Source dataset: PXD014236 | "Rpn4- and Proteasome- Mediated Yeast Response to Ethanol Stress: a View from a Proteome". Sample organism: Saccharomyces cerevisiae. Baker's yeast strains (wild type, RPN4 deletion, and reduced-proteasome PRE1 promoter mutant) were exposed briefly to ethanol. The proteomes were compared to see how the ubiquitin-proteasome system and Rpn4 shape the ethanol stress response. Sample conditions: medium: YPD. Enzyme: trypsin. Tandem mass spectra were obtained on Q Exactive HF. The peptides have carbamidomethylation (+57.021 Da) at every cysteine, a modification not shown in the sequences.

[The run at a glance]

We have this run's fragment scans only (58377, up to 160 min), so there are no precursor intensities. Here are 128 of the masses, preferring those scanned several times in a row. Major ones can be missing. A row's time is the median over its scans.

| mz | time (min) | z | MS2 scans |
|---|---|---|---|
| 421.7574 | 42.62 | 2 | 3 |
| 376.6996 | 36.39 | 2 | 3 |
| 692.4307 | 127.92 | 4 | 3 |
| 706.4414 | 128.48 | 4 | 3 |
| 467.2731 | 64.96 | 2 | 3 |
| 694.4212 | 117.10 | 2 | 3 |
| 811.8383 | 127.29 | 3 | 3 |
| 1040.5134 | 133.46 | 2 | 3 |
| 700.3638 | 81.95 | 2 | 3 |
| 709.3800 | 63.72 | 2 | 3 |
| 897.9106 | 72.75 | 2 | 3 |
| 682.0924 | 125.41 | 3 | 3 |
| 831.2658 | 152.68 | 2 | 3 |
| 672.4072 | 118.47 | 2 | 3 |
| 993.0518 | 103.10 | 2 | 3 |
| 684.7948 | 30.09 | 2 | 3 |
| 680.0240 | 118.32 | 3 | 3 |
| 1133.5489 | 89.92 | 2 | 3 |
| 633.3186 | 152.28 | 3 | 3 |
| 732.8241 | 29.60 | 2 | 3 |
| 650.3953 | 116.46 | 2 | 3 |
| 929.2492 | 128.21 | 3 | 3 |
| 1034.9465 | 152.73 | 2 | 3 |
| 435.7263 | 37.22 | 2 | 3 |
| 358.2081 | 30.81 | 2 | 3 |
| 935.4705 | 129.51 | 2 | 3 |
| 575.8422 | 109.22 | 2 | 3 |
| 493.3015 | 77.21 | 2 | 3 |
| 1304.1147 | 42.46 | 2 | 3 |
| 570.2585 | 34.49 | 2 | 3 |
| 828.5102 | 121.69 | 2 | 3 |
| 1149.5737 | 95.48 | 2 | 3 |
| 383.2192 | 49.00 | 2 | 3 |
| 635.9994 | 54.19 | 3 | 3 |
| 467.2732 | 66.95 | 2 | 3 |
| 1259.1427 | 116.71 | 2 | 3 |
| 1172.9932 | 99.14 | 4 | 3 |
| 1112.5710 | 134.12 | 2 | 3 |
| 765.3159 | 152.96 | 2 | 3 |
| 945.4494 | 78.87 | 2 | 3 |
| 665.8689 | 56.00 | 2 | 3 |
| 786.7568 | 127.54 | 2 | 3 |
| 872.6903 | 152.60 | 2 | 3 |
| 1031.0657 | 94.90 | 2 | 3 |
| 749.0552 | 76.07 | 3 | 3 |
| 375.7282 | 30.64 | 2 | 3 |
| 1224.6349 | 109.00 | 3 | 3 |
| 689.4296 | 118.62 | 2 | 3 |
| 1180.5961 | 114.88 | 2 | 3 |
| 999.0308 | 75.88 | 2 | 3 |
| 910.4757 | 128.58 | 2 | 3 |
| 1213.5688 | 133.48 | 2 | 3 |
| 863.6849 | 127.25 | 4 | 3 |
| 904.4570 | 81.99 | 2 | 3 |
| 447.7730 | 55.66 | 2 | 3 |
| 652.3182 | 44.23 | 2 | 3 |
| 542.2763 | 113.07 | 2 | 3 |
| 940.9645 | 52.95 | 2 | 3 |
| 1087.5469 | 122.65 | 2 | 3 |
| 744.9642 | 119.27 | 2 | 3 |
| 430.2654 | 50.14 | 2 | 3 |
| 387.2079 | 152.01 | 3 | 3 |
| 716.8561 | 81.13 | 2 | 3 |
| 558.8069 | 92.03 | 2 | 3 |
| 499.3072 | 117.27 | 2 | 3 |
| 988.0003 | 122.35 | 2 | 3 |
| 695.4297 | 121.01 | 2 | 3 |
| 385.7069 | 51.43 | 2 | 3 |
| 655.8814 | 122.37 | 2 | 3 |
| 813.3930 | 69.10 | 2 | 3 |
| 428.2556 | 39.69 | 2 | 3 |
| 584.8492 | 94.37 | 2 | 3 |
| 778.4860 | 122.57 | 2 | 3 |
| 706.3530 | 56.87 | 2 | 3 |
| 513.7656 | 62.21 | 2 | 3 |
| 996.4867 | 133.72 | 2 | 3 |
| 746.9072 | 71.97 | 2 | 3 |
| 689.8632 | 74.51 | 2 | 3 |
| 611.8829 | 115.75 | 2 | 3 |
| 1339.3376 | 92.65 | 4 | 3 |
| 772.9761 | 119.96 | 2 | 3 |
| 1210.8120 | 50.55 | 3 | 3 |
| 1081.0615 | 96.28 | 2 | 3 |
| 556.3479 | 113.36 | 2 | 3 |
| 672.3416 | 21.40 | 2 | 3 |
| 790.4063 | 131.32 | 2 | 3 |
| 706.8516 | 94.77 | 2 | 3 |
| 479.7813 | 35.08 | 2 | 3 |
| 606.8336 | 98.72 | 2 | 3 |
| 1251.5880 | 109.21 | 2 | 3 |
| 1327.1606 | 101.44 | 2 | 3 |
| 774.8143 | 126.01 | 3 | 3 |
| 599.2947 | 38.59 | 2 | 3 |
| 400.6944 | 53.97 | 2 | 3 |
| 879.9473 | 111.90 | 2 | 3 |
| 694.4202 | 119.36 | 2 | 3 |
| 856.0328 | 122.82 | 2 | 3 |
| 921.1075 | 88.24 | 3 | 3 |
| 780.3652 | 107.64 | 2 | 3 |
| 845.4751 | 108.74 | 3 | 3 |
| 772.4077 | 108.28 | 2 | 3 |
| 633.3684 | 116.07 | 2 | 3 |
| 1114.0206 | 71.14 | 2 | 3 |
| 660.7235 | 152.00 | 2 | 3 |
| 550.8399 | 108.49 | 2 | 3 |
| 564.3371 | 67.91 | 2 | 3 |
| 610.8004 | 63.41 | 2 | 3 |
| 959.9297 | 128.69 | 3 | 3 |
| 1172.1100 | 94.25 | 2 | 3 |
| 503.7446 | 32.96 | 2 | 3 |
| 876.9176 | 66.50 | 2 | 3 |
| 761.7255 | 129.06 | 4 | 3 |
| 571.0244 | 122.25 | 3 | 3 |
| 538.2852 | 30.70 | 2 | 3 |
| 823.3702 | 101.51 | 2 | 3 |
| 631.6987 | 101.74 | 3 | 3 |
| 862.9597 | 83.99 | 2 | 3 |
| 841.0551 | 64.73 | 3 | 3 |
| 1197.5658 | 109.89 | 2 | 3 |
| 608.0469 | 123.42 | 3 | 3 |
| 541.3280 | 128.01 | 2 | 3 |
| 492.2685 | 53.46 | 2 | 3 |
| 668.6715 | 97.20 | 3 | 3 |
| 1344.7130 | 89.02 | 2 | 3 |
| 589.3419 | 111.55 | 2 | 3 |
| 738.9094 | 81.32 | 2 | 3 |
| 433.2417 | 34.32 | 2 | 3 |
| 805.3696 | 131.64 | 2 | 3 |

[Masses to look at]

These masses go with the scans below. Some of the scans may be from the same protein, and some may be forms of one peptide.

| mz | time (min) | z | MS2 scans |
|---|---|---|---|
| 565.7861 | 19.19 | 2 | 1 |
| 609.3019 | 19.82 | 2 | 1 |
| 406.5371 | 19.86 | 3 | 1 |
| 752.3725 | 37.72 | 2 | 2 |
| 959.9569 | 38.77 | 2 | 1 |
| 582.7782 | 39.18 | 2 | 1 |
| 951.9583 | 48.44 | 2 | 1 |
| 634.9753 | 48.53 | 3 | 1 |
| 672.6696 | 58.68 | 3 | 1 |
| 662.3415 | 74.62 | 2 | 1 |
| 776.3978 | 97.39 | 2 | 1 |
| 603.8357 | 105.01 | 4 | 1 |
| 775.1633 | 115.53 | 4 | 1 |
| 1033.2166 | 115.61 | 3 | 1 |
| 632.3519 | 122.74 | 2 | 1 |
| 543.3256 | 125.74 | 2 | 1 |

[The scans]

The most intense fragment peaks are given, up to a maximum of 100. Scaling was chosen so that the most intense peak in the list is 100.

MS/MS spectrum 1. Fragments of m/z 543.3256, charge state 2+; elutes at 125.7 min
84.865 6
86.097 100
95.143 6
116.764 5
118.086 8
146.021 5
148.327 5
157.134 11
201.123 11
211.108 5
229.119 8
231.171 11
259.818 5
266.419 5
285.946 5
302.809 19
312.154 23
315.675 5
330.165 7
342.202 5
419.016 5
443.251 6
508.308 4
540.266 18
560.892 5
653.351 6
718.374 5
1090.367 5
Peaks accounted for: 86.097 -> immonium L/I, 312.154 -> IDT-H2O internal, 540.266 -> b5-H2O, 231.171 -> y2, 201.123 -> a2, 229.119 -> b2, 118.086 -> y1, 330.165 -> IDT internal, 653.351 -> b6-H2O, 443.251 -> IDTI internal, 342.202 -> b3, 211.108 -> b2-H2O
Proposed peptides:
1. EVIDTILALV (0.75)
From: Pyruvate decarboxylase isozyme 1 (PDC1, P06169), if the peptide is right

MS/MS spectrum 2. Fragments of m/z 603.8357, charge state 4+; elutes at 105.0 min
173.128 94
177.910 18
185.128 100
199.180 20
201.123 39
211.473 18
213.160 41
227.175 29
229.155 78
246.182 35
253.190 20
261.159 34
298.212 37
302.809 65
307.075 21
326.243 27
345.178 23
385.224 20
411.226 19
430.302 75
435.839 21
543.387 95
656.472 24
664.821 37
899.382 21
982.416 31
Peaks accounted for: 185.128 -> LA internal, 543.387 -> y5, 173.128 -> a2, 229.155 -> y2-NH3, 430.302 -> y4, 213.160 -> VI internal, 201.123 -> b2, 298.212 -> ILA internal, 664.821 -> b12++, 246.182 -> y2, 227.175 -> IL internal, 656.472 -> y6, 345.178 -> SEK internal, 199.180 -> IL-CO internal
Proposed peptides:
1. SLKPNDAESEKEVIDTILALVK (0.90)
From: Pyruvate decarboxylase isozyme 1 (PDC1, P06169)

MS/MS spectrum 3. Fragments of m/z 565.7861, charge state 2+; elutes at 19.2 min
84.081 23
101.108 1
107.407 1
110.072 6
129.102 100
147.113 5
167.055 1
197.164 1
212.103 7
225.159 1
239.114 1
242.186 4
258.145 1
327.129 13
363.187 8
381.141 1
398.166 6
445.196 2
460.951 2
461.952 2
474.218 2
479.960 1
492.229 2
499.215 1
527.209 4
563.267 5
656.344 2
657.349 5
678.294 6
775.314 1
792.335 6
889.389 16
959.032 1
Peaks accounted for: 129.102 -> y1-H2O, 84.081 -> immonium K-NH3, 889.389 -> y8, 327.129 -> PND internal, 363.187 -> y3, 398.166 -> PNDA internal, 792.335 -> y7, 678.294 -> y6, 563.267 -> y5, 147.113 -> y1, 527.209 -> PNDAE internal, 242.186 -> b2, 492.229 -> y4, 445.196 -> y8++, 474.218 -> y4-H2O, 101.108 -> immonium K, 258.145 -> y2-H2O, 775.314 -> y7-NH3, 225.159 -> b2-NH3
Proposed peptides:
1. LKPNDAESEK (0.99)
From: Pyruvate decarboxylase isozyme 1 (PDC1, P06169)

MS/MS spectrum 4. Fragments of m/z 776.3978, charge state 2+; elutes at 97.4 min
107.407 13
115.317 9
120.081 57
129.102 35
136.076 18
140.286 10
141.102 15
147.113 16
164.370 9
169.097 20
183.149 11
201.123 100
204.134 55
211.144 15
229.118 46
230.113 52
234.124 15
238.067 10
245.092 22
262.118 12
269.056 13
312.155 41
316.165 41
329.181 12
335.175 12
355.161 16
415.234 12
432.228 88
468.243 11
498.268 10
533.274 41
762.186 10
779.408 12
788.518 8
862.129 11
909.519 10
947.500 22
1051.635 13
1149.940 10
Peaks accounted for: 201.123 -> a2, 432.228 -> y4, 120.081 -> immonium F, 204.134 -> y2, 230.113 -> TQ internal, 229.118 -> b2, 533.274 -> y5, 312.155 -> b3-H2O, 316.165 -> FPA internal, 129.102 -> y1-H2O, 947.500 -> y9, 169.097 -> PA internal, 147.113 -> y1, 141.102 -> PA-CO internal, 779.408 -> y7, 415.234 -> PAFV internal, 335.175 -> y3
Proposed peptides:
1. DLTQFPAFVTPMGK (0.99)
From: Pyruvate decarboxylase isozyme 1 (PDC1, P06169)

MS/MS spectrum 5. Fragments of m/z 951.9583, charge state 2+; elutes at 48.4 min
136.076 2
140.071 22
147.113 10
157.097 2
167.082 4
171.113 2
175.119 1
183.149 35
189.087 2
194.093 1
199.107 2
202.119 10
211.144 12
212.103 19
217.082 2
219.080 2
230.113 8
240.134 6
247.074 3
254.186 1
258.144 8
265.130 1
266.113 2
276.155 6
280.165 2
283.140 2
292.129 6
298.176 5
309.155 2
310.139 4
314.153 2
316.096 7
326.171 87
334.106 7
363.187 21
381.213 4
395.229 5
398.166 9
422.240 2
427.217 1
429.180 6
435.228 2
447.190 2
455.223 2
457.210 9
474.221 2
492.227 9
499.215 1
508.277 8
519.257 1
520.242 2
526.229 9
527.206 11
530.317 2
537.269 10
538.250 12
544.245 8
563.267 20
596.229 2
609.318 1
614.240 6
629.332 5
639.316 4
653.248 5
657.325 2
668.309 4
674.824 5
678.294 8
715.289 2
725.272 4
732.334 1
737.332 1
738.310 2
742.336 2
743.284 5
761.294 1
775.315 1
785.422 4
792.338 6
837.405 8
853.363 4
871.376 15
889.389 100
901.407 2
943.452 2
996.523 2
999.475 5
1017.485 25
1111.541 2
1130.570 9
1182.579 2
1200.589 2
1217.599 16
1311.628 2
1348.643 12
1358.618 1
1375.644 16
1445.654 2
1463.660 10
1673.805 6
Compared with scan 3, this peptide measures about 772.34 Da heavier. Recurring here: that scan's y1, y3, y4, y5, y6, y7 and y8.
Peaks accounted for: 889.389 -> y8, 326.171 -> PID internal, 183.149 -> PI-CO internal, 1017.485 -> y9, 363.187 -> y3, 563.267 -> y5, 212.103 -> b2-H2O, 1217.599 -> y11, 871.376 -> y8-H2O, 538.250 -> b5-NH3, 211.144 -> PI internal, 1348.643 -> y12, 527.206 -> PNDAE internal, 202.119 -> a2, 1463.660 -> y13, 147.113 -> y1, 537.269 -> b5-H2O, 1130.570 -> y10, 398.166 -> PNDA internal, 457.210 -> PIDM internal, 492.227 -> y4, 230.113 -> b2, 837.405 -> y15++, 678.294 -> y6, 544.245 -> PIDMS internal, 258.144 -> y2-H2O, 334.106 -> DMS internal, 316.096 -> DMS-H2O internal, 792.338 -> y7, 1673.805 -> y15, 614.240 -> PNDAES internal, 276.155 -> y2, 674.824 -> y12++, 999.475 -> y9-H2O, 310.139 -> b3-NH3, 668.309 -> b6-H2O, 247.074 -> DM internal, 657.325 -> PIDMSL internal, 219.080 -> MS internal, 217.082 -> ES internal, 171.113 -> TP-CO internal, 199.107 -> TP internal, 447.190 -> IDMS internal, 455.223 -> KPND internal, 943.452 -> precursor-NH3++, 189.087 -> ES-CO internal, 996.523 -> b9-H2O, 422.240 -> b4-H2O, 474.221 -> y4-H2O, 309.155 -> b3-H2O, 1445.654 -> y13-H2O, 427.217 -> TPID internal, 732.334 -> y13++, 775.315 -> y7-NH3
Proposed peptides:
1. QTPIDMSLKPNDAESEK (0.99)
From: Pyruvate decarboxylase isozyme 1 (PDC1, P06169)

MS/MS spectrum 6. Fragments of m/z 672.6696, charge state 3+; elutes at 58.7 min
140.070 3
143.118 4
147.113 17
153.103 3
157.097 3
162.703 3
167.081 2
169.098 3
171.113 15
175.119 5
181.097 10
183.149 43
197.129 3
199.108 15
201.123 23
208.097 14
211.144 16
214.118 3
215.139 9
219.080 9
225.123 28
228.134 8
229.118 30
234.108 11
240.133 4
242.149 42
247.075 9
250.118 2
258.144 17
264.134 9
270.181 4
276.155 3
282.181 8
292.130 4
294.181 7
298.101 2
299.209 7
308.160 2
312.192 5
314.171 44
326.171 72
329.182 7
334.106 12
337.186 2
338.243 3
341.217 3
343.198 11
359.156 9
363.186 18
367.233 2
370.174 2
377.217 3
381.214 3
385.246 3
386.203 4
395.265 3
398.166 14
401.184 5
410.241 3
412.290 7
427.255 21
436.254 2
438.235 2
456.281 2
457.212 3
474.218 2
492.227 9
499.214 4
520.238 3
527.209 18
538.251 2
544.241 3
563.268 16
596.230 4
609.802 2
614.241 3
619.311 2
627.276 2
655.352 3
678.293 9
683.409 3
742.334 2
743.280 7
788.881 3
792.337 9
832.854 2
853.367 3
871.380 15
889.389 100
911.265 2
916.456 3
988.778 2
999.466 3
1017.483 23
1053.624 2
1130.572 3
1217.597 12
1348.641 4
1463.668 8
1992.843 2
Compared with scan 5, the neutral mass is about 113.08 Da heavier. The peaks in common include scan 5's y6, y7, y8, y9, y10, y11, y12 and y13. Moved by the same mass, divided by the ion's charge: that scan's b2 to 343.198 (b3 here), y13++ to 788.881 (y14++ here).
Peaks accounted for: 889.389 -> y8, 326.171 -> b3-NH3, 183.149 -> PI-CO internal, 242.149 -> b2, 229.118 -> ID internal, 225.123 -> b2-NH3, 1017.483 -> y9, 201.123 -> SL internal, 527.209 -> PNDAE internal, 363.186 -> y3, 147.113 -> y1, 258.144 -> y2-H2O, 211.144 -> PI internal, 563.268 -> y5, 199.108 -> TP internal, 171.113 -> TP-CO internal, 871.380 -> y8-H2O, 398.166 -> PNDA internal, 334.106 -> DMS internal, 1217.597 -> y11, 343.198 -> b3, 181.097 -> TP-H2O internal, 219.080 -> MS internal, 792.337 -> y7, 247.075 -> DM internal, 678.293 -> y6, 492.227 -> y4, 1463.668 -> y13, 294.181 -> TPI-H2O internal, 312.192 -> TPI internal, 1348.641 -> y12, 788.881 -> y14++, 544.241 -> PIDMS internal, 999.466 -> y9-H2O, 276.155 -> y2, 1130.572 -> y10, 614.241 -> PNDAES internal, 457.212 -> PIDM internal, 474.218 -> y4-H2O
Proposed peptides:
1. LQTPIDMSLKPNDAESEK (0.99)
From: Pyruvate decarboxylase isozyme 1 (PDC1, P06169)

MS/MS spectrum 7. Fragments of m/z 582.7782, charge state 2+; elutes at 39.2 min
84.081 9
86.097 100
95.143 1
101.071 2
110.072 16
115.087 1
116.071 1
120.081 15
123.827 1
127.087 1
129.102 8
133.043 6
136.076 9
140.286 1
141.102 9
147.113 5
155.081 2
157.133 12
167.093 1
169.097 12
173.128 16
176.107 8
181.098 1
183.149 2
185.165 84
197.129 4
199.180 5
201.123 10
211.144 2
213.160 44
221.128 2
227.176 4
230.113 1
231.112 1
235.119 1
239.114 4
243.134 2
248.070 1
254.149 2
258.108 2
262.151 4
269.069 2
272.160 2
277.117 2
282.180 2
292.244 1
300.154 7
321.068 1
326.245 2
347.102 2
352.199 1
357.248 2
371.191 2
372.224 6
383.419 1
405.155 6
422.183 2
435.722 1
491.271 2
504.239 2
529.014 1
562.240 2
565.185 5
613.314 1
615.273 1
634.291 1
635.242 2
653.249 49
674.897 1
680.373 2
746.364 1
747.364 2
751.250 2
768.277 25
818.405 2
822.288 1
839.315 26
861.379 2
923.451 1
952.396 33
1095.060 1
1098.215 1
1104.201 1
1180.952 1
Peaks accounted for: 86.097 -> immonium L/I, 185.165 -> a2, 653.249 -> y5, 213.160 -> b2, 952.396 -> y8, 839.315 -> y7, 768.277 -> y6, 300.154 -> LAD internal, 405.155 -> y3-NH3, 133.043 -> immonium C(cam), 199.180 -> IL-CO internal, 565.185 -> y4-NH3, 262.151 -> y2, 227.176 -> IL internal, 326.245 -> b3, 422.183 -> y3, 635.242 -> y5-H2O, 347.102 -> DAC internal, 258.108 -> ADA internal, 751.250 -> y6-NH3, 371.191 -> LADA internal, 248.070 -> CS internal, 321.068 -> CC internal, 822.288 -> y7-NH3
Proposed peptides:
1. VILADACCSR (0.99)
From: Pyruvate decarboxylase isozyme 1 (PDC1, P06169)

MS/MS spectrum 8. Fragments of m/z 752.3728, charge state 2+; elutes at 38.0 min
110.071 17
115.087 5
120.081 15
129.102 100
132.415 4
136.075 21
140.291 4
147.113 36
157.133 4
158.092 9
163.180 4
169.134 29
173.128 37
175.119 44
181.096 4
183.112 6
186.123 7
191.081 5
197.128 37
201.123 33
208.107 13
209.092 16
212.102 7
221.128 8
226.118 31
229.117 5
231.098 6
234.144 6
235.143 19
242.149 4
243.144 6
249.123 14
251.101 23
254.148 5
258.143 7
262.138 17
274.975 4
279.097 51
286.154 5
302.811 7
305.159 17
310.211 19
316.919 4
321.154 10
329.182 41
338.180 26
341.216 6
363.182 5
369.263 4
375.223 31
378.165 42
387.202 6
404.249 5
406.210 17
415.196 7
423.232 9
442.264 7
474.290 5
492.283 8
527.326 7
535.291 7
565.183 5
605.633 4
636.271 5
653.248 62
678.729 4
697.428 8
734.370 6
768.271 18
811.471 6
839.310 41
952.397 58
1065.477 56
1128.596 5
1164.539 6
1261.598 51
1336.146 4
Compared with scan 7, this peptide measures about 339.19 Da heavier. Recurring here: that scan's y5, y6, y7 and y8.
Peaks accounted for: 653.248 -> y5, 952.397 -> y8, 1065.477 -> y9, 1261.598 -> y11, 175.119 -> y1, 839.310 -> y7, 226.118 -> b2-NH3, 310.211 -> PVI internal, 768.271 -> y6, 158.092 -> y1-NH3, 1164.539 -> y10, 243.144 -> b2, 565.183 -> y4-NH3
Proposed peptides:
1. KNPVILADACCSR (0.99)
From: Pyruvate decarboxylase isozyme 1 (PDC1, P06169)

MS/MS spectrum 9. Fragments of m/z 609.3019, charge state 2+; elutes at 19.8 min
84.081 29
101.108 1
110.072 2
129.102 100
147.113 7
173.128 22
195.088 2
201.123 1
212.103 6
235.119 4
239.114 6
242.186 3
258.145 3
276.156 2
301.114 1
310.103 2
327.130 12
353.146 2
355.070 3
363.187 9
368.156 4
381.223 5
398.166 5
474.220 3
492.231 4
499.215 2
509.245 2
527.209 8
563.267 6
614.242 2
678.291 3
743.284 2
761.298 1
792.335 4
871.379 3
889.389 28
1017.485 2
Relative to scan 3, this peptide measures about 87.03 Da heavier. Recurring here: scan 3's y1, y3, y4, y5, y6, y7 and y8.
Peaks accounted for: 129.102 -> y1-H2O, 84.081 -> immonium K-NH3, 889.389 -> y8, 173.128 -> a2, 327.130 -> PND internal, 363.187 -> y3, 527.209 -> PNDAE internal, 147.113 -> y1, 563.267 -> y5, 398.166 -> PNDA internal, 792.335 -> y7, 492.231 -> y4, 678.291 -> y6, 871.379 -> y8-H2O, 258.145 -> y2-H2O, 474.220 -> y4-H2O, 509.245 -> y9++, 1017.485 -> y9, 276.156 -> y2, 614.242 -> PNDAES internal, 301.114 -> NDA internal, 201.123 -> b2, 101.108 -> immonium K
Proposed peptides:
1. SLKPNDAESEK (0.99)
From: Pyruvate decarboxylase isozyme 1 (PDC1, P06169)

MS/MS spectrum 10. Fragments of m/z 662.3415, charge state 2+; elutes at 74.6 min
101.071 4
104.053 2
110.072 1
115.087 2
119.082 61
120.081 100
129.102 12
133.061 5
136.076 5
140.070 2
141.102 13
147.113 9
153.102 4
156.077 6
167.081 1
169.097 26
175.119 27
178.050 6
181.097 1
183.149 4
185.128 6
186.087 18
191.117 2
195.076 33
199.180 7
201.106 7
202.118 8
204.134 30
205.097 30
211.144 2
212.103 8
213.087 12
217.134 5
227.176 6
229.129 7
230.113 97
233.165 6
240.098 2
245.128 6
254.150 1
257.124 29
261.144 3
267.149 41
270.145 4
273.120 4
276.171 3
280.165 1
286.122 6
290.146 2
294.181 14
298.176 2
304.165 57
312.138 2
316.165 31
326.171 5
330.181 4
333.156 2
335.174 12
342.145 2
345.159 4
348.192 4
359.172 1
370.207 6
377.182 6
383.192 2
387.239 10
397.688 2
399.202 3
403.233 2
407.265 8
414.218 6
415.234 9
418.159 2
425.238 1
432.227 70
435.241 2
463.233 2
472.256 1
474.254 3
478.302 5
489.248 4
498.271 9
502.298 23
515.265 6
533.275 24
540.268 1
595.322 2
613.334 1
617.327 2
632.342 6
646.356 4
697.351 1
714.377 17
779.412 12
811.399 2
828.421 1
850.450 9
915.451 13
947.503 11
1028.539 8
Against scan 4, the neutral mass is about 228.11 Da lighter. Shared peaks include scan 4's y1, y2, y3, y4, y5, y7 and y9.
Peaks accounted for: 120.081 -> immonium F, 230.113 -> b2, 432.227 -> y4, 316.165 -> FPA internal, 204.134 -> y2, 533.275 -> y5, 129.102 -> y1-H2O, 213.087 -> b2-NH3, 335.174 -> y3, 779.412 -> y7, 947.503 -> y9, 415.234 -> PAFV internal, 147.113 -> y1, 850.450 -> y8, 212.103 -> b2-H2O, 202.118 -> a2, 286.122 -> PMG internal, 515.265 -> y5-H2O, 377.182 -> b3, 632.342 -> y6, 414.218 -> y4-H2O, 348.192 -> FVT internal, 330.181 -> FVT-H2O internal, 101.071 -> immonium Q, 474.254 -> y9++, 298.176 -> VTP internal, 463.233 -> FPAF internal, 104.053 -> immonium M, 613.334 -> PAFVTP internal, 359.172 -> b3-H2O, 280.165 -> VTP-H2O internal
Proposed peptides:
1. TQFPAFVTPMGK (0.99)
From: Pyruvate decarboxylase isozyme 1 (PDC1, P06169)

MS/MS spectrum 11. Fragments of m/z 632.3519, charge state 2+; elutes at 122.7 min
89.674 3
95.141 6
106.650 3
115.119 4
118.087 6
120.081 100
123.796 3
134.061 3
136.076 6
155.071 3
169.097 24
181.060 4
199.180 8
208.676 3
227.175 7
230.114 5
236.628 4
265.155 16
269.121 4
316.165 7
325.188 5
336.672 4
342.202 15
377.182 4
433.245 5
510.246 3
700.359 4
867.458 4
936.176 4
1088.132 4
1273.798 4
Peaks accounted for: 120.081 -> immonium F, 169.097 -> PA internal, 265.155 -> y2, 342.202 -> b3, 199.180 -> a2, 316.165 -> FPA internal, 227.175 -> b2, 118.087 -> y1, 433.245 -> y4, 230.114 -> TQ internal, 377.182 -> TQF internal
Proposed peptides:
1. LIDLTQFPAFV (0.99)
From: Pyruvate decarboxylase isozyme 1 (PDC1, P06169) (or a close relative)

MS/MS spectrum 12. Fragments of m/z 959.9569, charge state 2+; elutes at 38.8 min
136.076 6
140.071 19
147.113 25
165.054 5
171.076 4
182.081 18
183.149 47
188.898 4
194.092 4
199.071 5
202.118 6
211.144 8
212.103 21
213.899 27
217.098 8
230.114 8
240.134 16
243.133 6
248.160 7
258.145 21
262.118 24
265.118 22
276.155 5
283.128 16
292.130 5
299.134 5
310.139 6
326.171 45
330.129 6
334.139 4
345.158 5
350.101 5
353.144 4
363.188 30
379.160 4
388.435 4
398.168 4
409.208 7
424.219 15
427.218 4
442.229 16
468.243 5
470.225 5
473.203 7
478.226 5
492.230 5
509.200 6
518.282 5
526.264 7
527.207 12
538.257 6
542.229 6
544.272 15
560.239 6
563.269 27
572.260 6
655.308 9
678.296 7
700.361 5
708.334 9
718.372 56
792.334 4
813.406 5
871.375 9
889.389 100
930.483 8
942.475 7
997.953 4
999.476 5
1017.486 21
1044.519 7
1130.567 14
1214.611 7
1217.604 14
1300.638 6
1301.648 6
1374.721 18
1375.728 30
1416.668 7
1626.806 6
Against scan 5, the neutral mass is about 16.00 Da heavier. Recurring here: scan 5's y4, y5, y6, y7, y8, y9, y10 and y11.
Peaks accounted for: 889.389 -> y8, 326.171 -> PID internal, 363.188 -> y3, 563.269 -> y5, 147.113 -> y1, 1017.486 -> y9, 212.103 -> b2-H2O, 258.145 -> y2-H2O, 1217.604 -> y11, 1130.567 -> y10, 527.207 -> PNDAE internal, 871.375 -> y8-H2O, 230.114 -> b2, 473.203 -> PIDM[Oxidation] internal, 678.296 -> y6, 1301.648 -> y12-CH4SO 13C, 538.257 -> b5-NH3, 310.139 -> b3-NH3, 560.239 -> PIDM[Oxidation]S internal, 1300.638 -> y12-CH4SO, 202.118 -> a2, 276.155 -> y2, 999.476 -> y9-H2O, 350.101 -> DM[Oxidation]S internal, 492.230 -> y4, 792.334 -> y7, 398.168 -> PNDA internal, 427.218 -> TPID internal
Proposed peptides:
1. QTPIDM[Oxidation]SLKPNDAESEK (0.99)
From: Pyruvate decarboxylase isozyme 1 (PDC1, P06169)

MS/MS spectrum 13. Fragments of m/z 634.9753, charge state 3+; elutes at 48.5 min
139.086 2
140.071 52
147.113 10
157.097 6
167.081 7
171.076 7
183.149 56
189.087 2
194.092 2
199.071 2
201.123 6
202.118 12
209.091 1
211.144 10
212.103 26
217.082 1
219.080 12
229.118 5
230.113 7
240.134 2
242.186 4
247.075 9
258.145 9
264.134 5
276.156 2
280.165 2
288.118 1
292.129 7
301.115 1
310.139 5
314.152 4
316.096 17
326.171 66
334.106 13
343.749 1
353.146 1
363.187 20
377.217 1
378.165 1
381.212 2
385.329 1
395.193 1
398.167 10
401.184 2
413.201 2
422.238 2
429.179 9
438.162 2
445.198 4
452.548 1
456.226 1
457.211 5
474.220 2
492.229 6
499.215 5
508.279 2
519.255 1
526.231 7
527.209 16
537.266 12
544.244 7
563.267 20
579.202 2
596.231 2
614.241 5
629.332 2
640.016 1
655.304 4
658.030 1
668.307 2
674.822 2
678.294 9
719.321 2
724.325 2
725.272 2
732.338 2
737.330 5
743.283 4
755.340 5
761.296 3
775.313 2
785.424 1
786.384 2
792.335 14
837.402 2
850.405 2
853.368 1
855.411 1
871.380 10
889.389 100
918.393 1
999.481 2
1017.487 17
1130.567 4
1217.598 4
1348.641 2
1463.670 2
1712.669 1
The same neutral mass as scan 5, in a different charge state and at about the same time. Shared peaks include scan 5's y9, y10, y11, y12, y12++, y13, y13++ and y15++.
Peaks accounted for: 889.389 -> y8, 326.171 -> PID internal, 183.149 -> PI-CO internal, 212.103 -> b2-H2O, 363.187 -> y3, 563.267 -> y5, 316.096 -> DMS-H2O internal, 1017.487 -> y9, 527.209 -> PNDAE internal, 792.335 -> y7, 334.106 -> DMS internal, 219.080 -> MS internal, 202.118 -> a2, 537.266 -> b5-H2O, 398.167 -> PNDA internal, 147.113 -> y1, 871.380 -> y8-H2O, 211.144 -> PI internal, 247.075 -> DM internal, 258.145 -> y2-H2O, 678.294 -> y6, 230.113 -> b2, 544.244 -> PIDMS internal, 492.229 -> y4, 201.123 -> SL internal, 310.139 -> b3-NH3, 614.241 -> PNDAES internal, 755.340 -> b7-H2O, 457.211 -> PIDM internal, 229.118 -> ID internal, 1217.598 -> y11, 445.198 -> y8++, 1130.567 -> y10, 242.186 -> LK internal, 276.156 -> y2, 668.307 -> b6-H2O, 775.313 -> y7-NH3, 732.338 -> y13++, 674.822 -> y12++, 999.481 -> y9-H2O, 189.087 -> ES-CO internal, 422.238 -> b4-H2O, 1463.670 -> y13, 199.071 -> ES-H2O internal, 837.402 -> y15++, 1348.641 -> y12, 474.220 -> y4-H2O, 217.082 -> ES internal, 301.115 -> NDA internal, 288.118 -> AES internal
Proposed peptides:
1. QTPIDMSLKPNDAESEK (0.99)
From: Pyruvate decarboxylase isozyme 1 (PDC1, P06169)

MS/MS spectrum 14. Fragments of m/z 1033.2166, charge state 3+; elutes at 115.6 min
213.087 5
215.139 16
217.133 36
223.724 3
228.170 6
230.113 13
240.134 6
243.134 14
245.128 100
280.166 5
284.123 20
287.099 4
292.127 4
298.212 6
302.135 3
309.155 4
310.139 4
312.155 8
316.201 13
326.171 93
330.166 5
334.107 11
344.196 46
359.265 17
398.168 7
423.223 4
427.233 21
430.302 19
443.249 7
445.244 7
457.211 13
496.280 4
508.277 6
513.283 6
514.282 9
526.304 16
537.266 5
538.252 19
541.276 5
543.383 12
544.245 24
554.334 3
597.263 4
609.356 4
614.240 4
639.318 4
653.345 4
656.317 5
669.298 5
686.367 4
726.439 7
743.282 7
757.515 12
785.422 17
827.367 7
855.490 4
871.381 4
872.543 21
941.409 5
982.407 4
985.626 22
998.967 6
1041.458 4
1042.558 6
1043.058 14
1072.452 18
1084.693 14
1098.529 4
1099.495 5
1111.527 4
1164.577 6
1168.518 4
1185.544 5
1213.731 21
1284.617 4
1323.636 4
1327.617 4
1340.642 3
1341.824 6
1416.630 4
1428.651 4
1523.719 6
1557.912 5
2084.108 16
Against scan 13, this peptide measures about 1194.72 Da heavier. Recurring here: scan 13's b2. Moved by the same mass, divided by the ion's charge: scan 13's y1 to 1341.824 (y12 here), y3 to 1557.912 (y14 here), y8 to 2084.108 (y19 here), y8++ to 1042.558 (y19++ here).
Peaks accounted for: 326.171 -> PID internal, 544.245 -> PIDMS internal, 985.626 -> y9, 1213.731 -> y11, 872.543 -> y8, 538.252 -> b5-NH3, 430.302 -> y4, 359.265 -> y3, 2084.108 -> y19, 1084.693 -> y10, 1043.058 -> y19++ 13C, 230.113 -> b2, 457.211 -> PIDM internal, 543.383 -> y5, 757.515 -> y7, 334.107 -> DMS internal, 312.155 -> IDT-H2O internal, 398.168 -> PNDA internal, 443.249 -> IDTI internal, 1341.824 -> y12, 228.170 -> y2-H2O, 1042.558 -> y19++, 298.212 -> ILA internal, 998.967 -> b18-NH3++, 537.266 -> b5-H2O, 213.087 -> b2-NH3, 330.166 -> IDT internal, 1557.912 -> y14, 423.223 -> b4-NH3, 310.139 -> b3-NH3, 614.240 -> PNDAES internal, 309.155 -> b3-H2O, 1340.642 -> b12
Proposed peptides:
1. QTPIDMSLKPNDAESEKEVIDTILALVK (0.90)
From: Pyruvate decarboxylase isozyme 1 (PDC1, P06169)

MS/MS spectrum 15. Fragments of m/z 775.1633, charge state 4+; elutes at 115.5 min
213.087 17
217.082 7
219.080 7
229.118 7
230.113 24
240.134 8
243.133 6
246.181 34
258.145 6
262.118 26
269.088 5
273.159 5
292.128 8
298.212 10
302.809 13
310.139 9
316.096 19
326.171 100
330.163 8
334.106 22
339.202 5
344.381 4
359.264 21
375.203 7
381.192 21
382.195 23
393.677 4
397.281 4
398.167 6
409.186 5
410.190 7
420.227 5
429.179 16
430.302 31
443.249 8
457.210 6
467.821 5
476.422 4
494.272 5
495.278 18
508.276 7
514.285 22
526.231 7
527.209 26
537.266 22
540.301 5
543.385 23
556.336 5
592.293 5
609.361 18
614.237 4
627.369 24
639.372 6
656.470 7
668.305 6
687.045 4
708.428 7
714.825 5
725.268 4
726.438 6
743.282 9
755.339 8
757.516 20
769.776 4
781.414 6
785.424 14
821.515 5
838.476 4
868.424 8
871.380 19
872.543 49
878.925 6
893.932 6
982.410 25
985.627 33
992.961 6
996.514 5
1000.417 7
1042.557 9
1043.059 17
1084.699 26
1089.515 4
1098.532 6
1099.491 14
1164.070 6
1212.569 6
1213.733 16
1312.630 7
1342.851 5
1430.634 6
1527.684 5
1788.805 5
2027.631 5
Same neutral mass as scan 14, at another charge and at about the same time. The peaks in common include scan 14's y4, y5, y7, y8, y9, y10, y11 and y19++.
Peaks accounted for: 326.171 -> PID internal, 872.543 -> y8, 246.181 -> y2, 985.627 -> y9, 430.302 -> y4, 527.209 -> PNDAE internal, 1084.699 -> y10, 230.113 -> b2, 543.385 -> y5, 537.266 -> b5-H2O, 334.106 -> DMS internal, 359.264 -> y3, 757.516 -> y7, 316.096 -> DMS-H2O internal, 213.087 -> b2-NH3, 1043.059 -> y19++ 13C, 1213.733 -> y11, 298.212 -> ILA internal, 1042.557 -> y19++, 310.139 -> b3-NH3, 755.339 -> b7-H2O, 868.424 -> b8-H2O, 443.249 -> IDTI internal, 330.163 -> IDT internal, 656.470 -> y6, 457.210 -> PIDM internal, 668.305 -> b6-H2O, 398.167 -> PNDA internal, 996.514 -> b9-H2O, 614.237 -> PNDAES internal, 397.281 -> LALV internal
Proposed peptides:
1. QTPIDMSLKPNDAESEKEVIDTILALVK (0.90)
From: Pyruvate decarboxylase isozyme 1 (PDC1, P06169)

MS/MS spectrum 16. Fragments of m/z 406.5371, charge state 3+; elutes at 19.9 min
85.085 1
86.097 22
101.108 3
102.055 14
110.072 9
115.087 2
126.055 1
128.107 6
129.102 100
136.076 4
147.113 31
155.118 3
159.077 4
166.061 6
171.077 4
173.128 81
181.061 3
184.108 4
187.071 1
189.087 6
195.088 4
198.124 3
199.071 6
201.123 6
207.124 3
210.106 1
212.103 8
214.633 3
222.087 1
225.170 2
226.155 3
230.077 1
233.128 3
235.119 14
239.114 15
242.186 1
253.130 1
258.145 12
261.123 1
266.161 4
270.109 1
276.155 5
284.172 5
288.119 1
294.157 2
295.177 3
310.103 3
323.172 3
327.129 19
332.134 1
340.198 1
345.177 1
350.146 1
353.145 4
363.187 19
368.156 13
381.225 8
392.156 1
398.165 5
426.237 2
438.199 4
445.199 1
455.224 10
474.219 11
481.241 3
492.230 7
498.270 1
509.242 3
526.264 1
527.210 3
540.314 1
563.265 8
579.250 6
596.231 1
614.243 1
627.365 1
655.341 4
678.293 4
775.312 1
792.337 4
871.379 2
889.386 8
The same neutral mass as scan 9, in a different charge state and at about the same time. Recurring here: that scan's y2, y3, y4, y5, y6, y7, y8 and y9++.
Peaks accounted for: 129.102 -> y1-H2O, 173.128 -> a2, 147.113 -> y1, 86.097 -> immonium L/I, 363.187 -> y3, 327.129 -> PND internal, 102.055 -> immonium E, 258.145 -> y2-H2O, 474.219 -> y4-H2O, 455.224 -> KPND internal, 889.386 -> y8, 563.265 -> y5, 492.230 -> y4, 201.123 -> b2, 398.165 -> PNDA internal, 276.155 -> y2, 792.337 -> y7, 655.341 -> b6, 678.293 -> y6, 509.242 -> y9++, 527.210 -> PNDAE internal, 101.108 -> immonium K, 871.379 -> y8-H2O, 775.312 -> y7-NH3, 445.199 -> y8++, 340.198 -> KPN internal, 288.119 -> AES internal, 614.243 -> PNDAES internal, 270.109 -> AES-H2O internal, 540.314 -> b5, 345.177 -> y3-H2O
Proposed peptides:
1. SLKPNDAESEK (0.99)
From: Pyruvate decarboxylase isozyme 1 (PDC1, P06169)

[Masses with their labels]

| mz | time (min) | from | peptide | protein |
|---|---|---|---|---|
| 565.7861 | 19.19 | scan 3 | LKPNDAESEK | PDC1 |
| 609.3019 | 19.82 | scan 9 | SLKPNDAESEK | PDC1 |
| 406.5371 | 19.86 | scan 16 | SLKPNDAESEK | PDC1 |
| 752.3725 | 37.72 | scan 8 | KNPVILADACCSR | PDC1 |
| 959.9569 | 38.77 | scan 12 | QTPIDM[Oxidation]SLKPNDAESEK | PDC1 |
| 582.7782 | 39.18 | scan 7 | VILADACCSR | PDC1 |
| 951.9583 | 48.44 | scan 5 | QTPIDMSLKPNDAESEK | PDC1 |
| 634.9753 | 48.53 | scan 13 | QTPIDMSLKPNDAESEK | PDC1 |
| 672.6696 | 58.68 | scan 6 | LQTPIDMSLKPNDAESEK | PDC1 |
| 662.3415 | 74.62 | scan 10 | TQFPAFVTPMGK | PDC1 |
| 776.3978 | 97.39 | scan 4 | DLTQFPAFVTPMGK | PDC1 |
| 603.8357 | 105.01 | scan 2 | SLKPNDAESEKEVIDTILALVK | PDC1 |
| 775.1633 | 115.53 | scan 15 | QTPIDMSLKPNDAESEKEVIDTILALVK | PDC1 |
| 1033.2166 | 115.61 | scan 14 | QTPIDMSLKPNDAESEKEVIDTILALVK | PDC1 |
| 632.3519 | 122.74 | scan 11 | LIDLTQFPAFV | PDC1 (or a close relative) |
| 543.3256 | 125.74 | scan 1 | EVIDTILALV (uncertain) | PDC1, if the peptide is right |

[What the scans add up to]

- Scans 2, 3, 4, 5, 6, 7, 8, 9, 10, 11, 12, 13, 14, 15 and 16: 11 peptides of Pyruvate decarboxylase isozyme 1 (PDC1, P06169). These scans cover residues 181-209, 212-224 and 234-249 of its 563 residues. 1 of the peptides could also come from a close relative. Scan 1 may belong here too.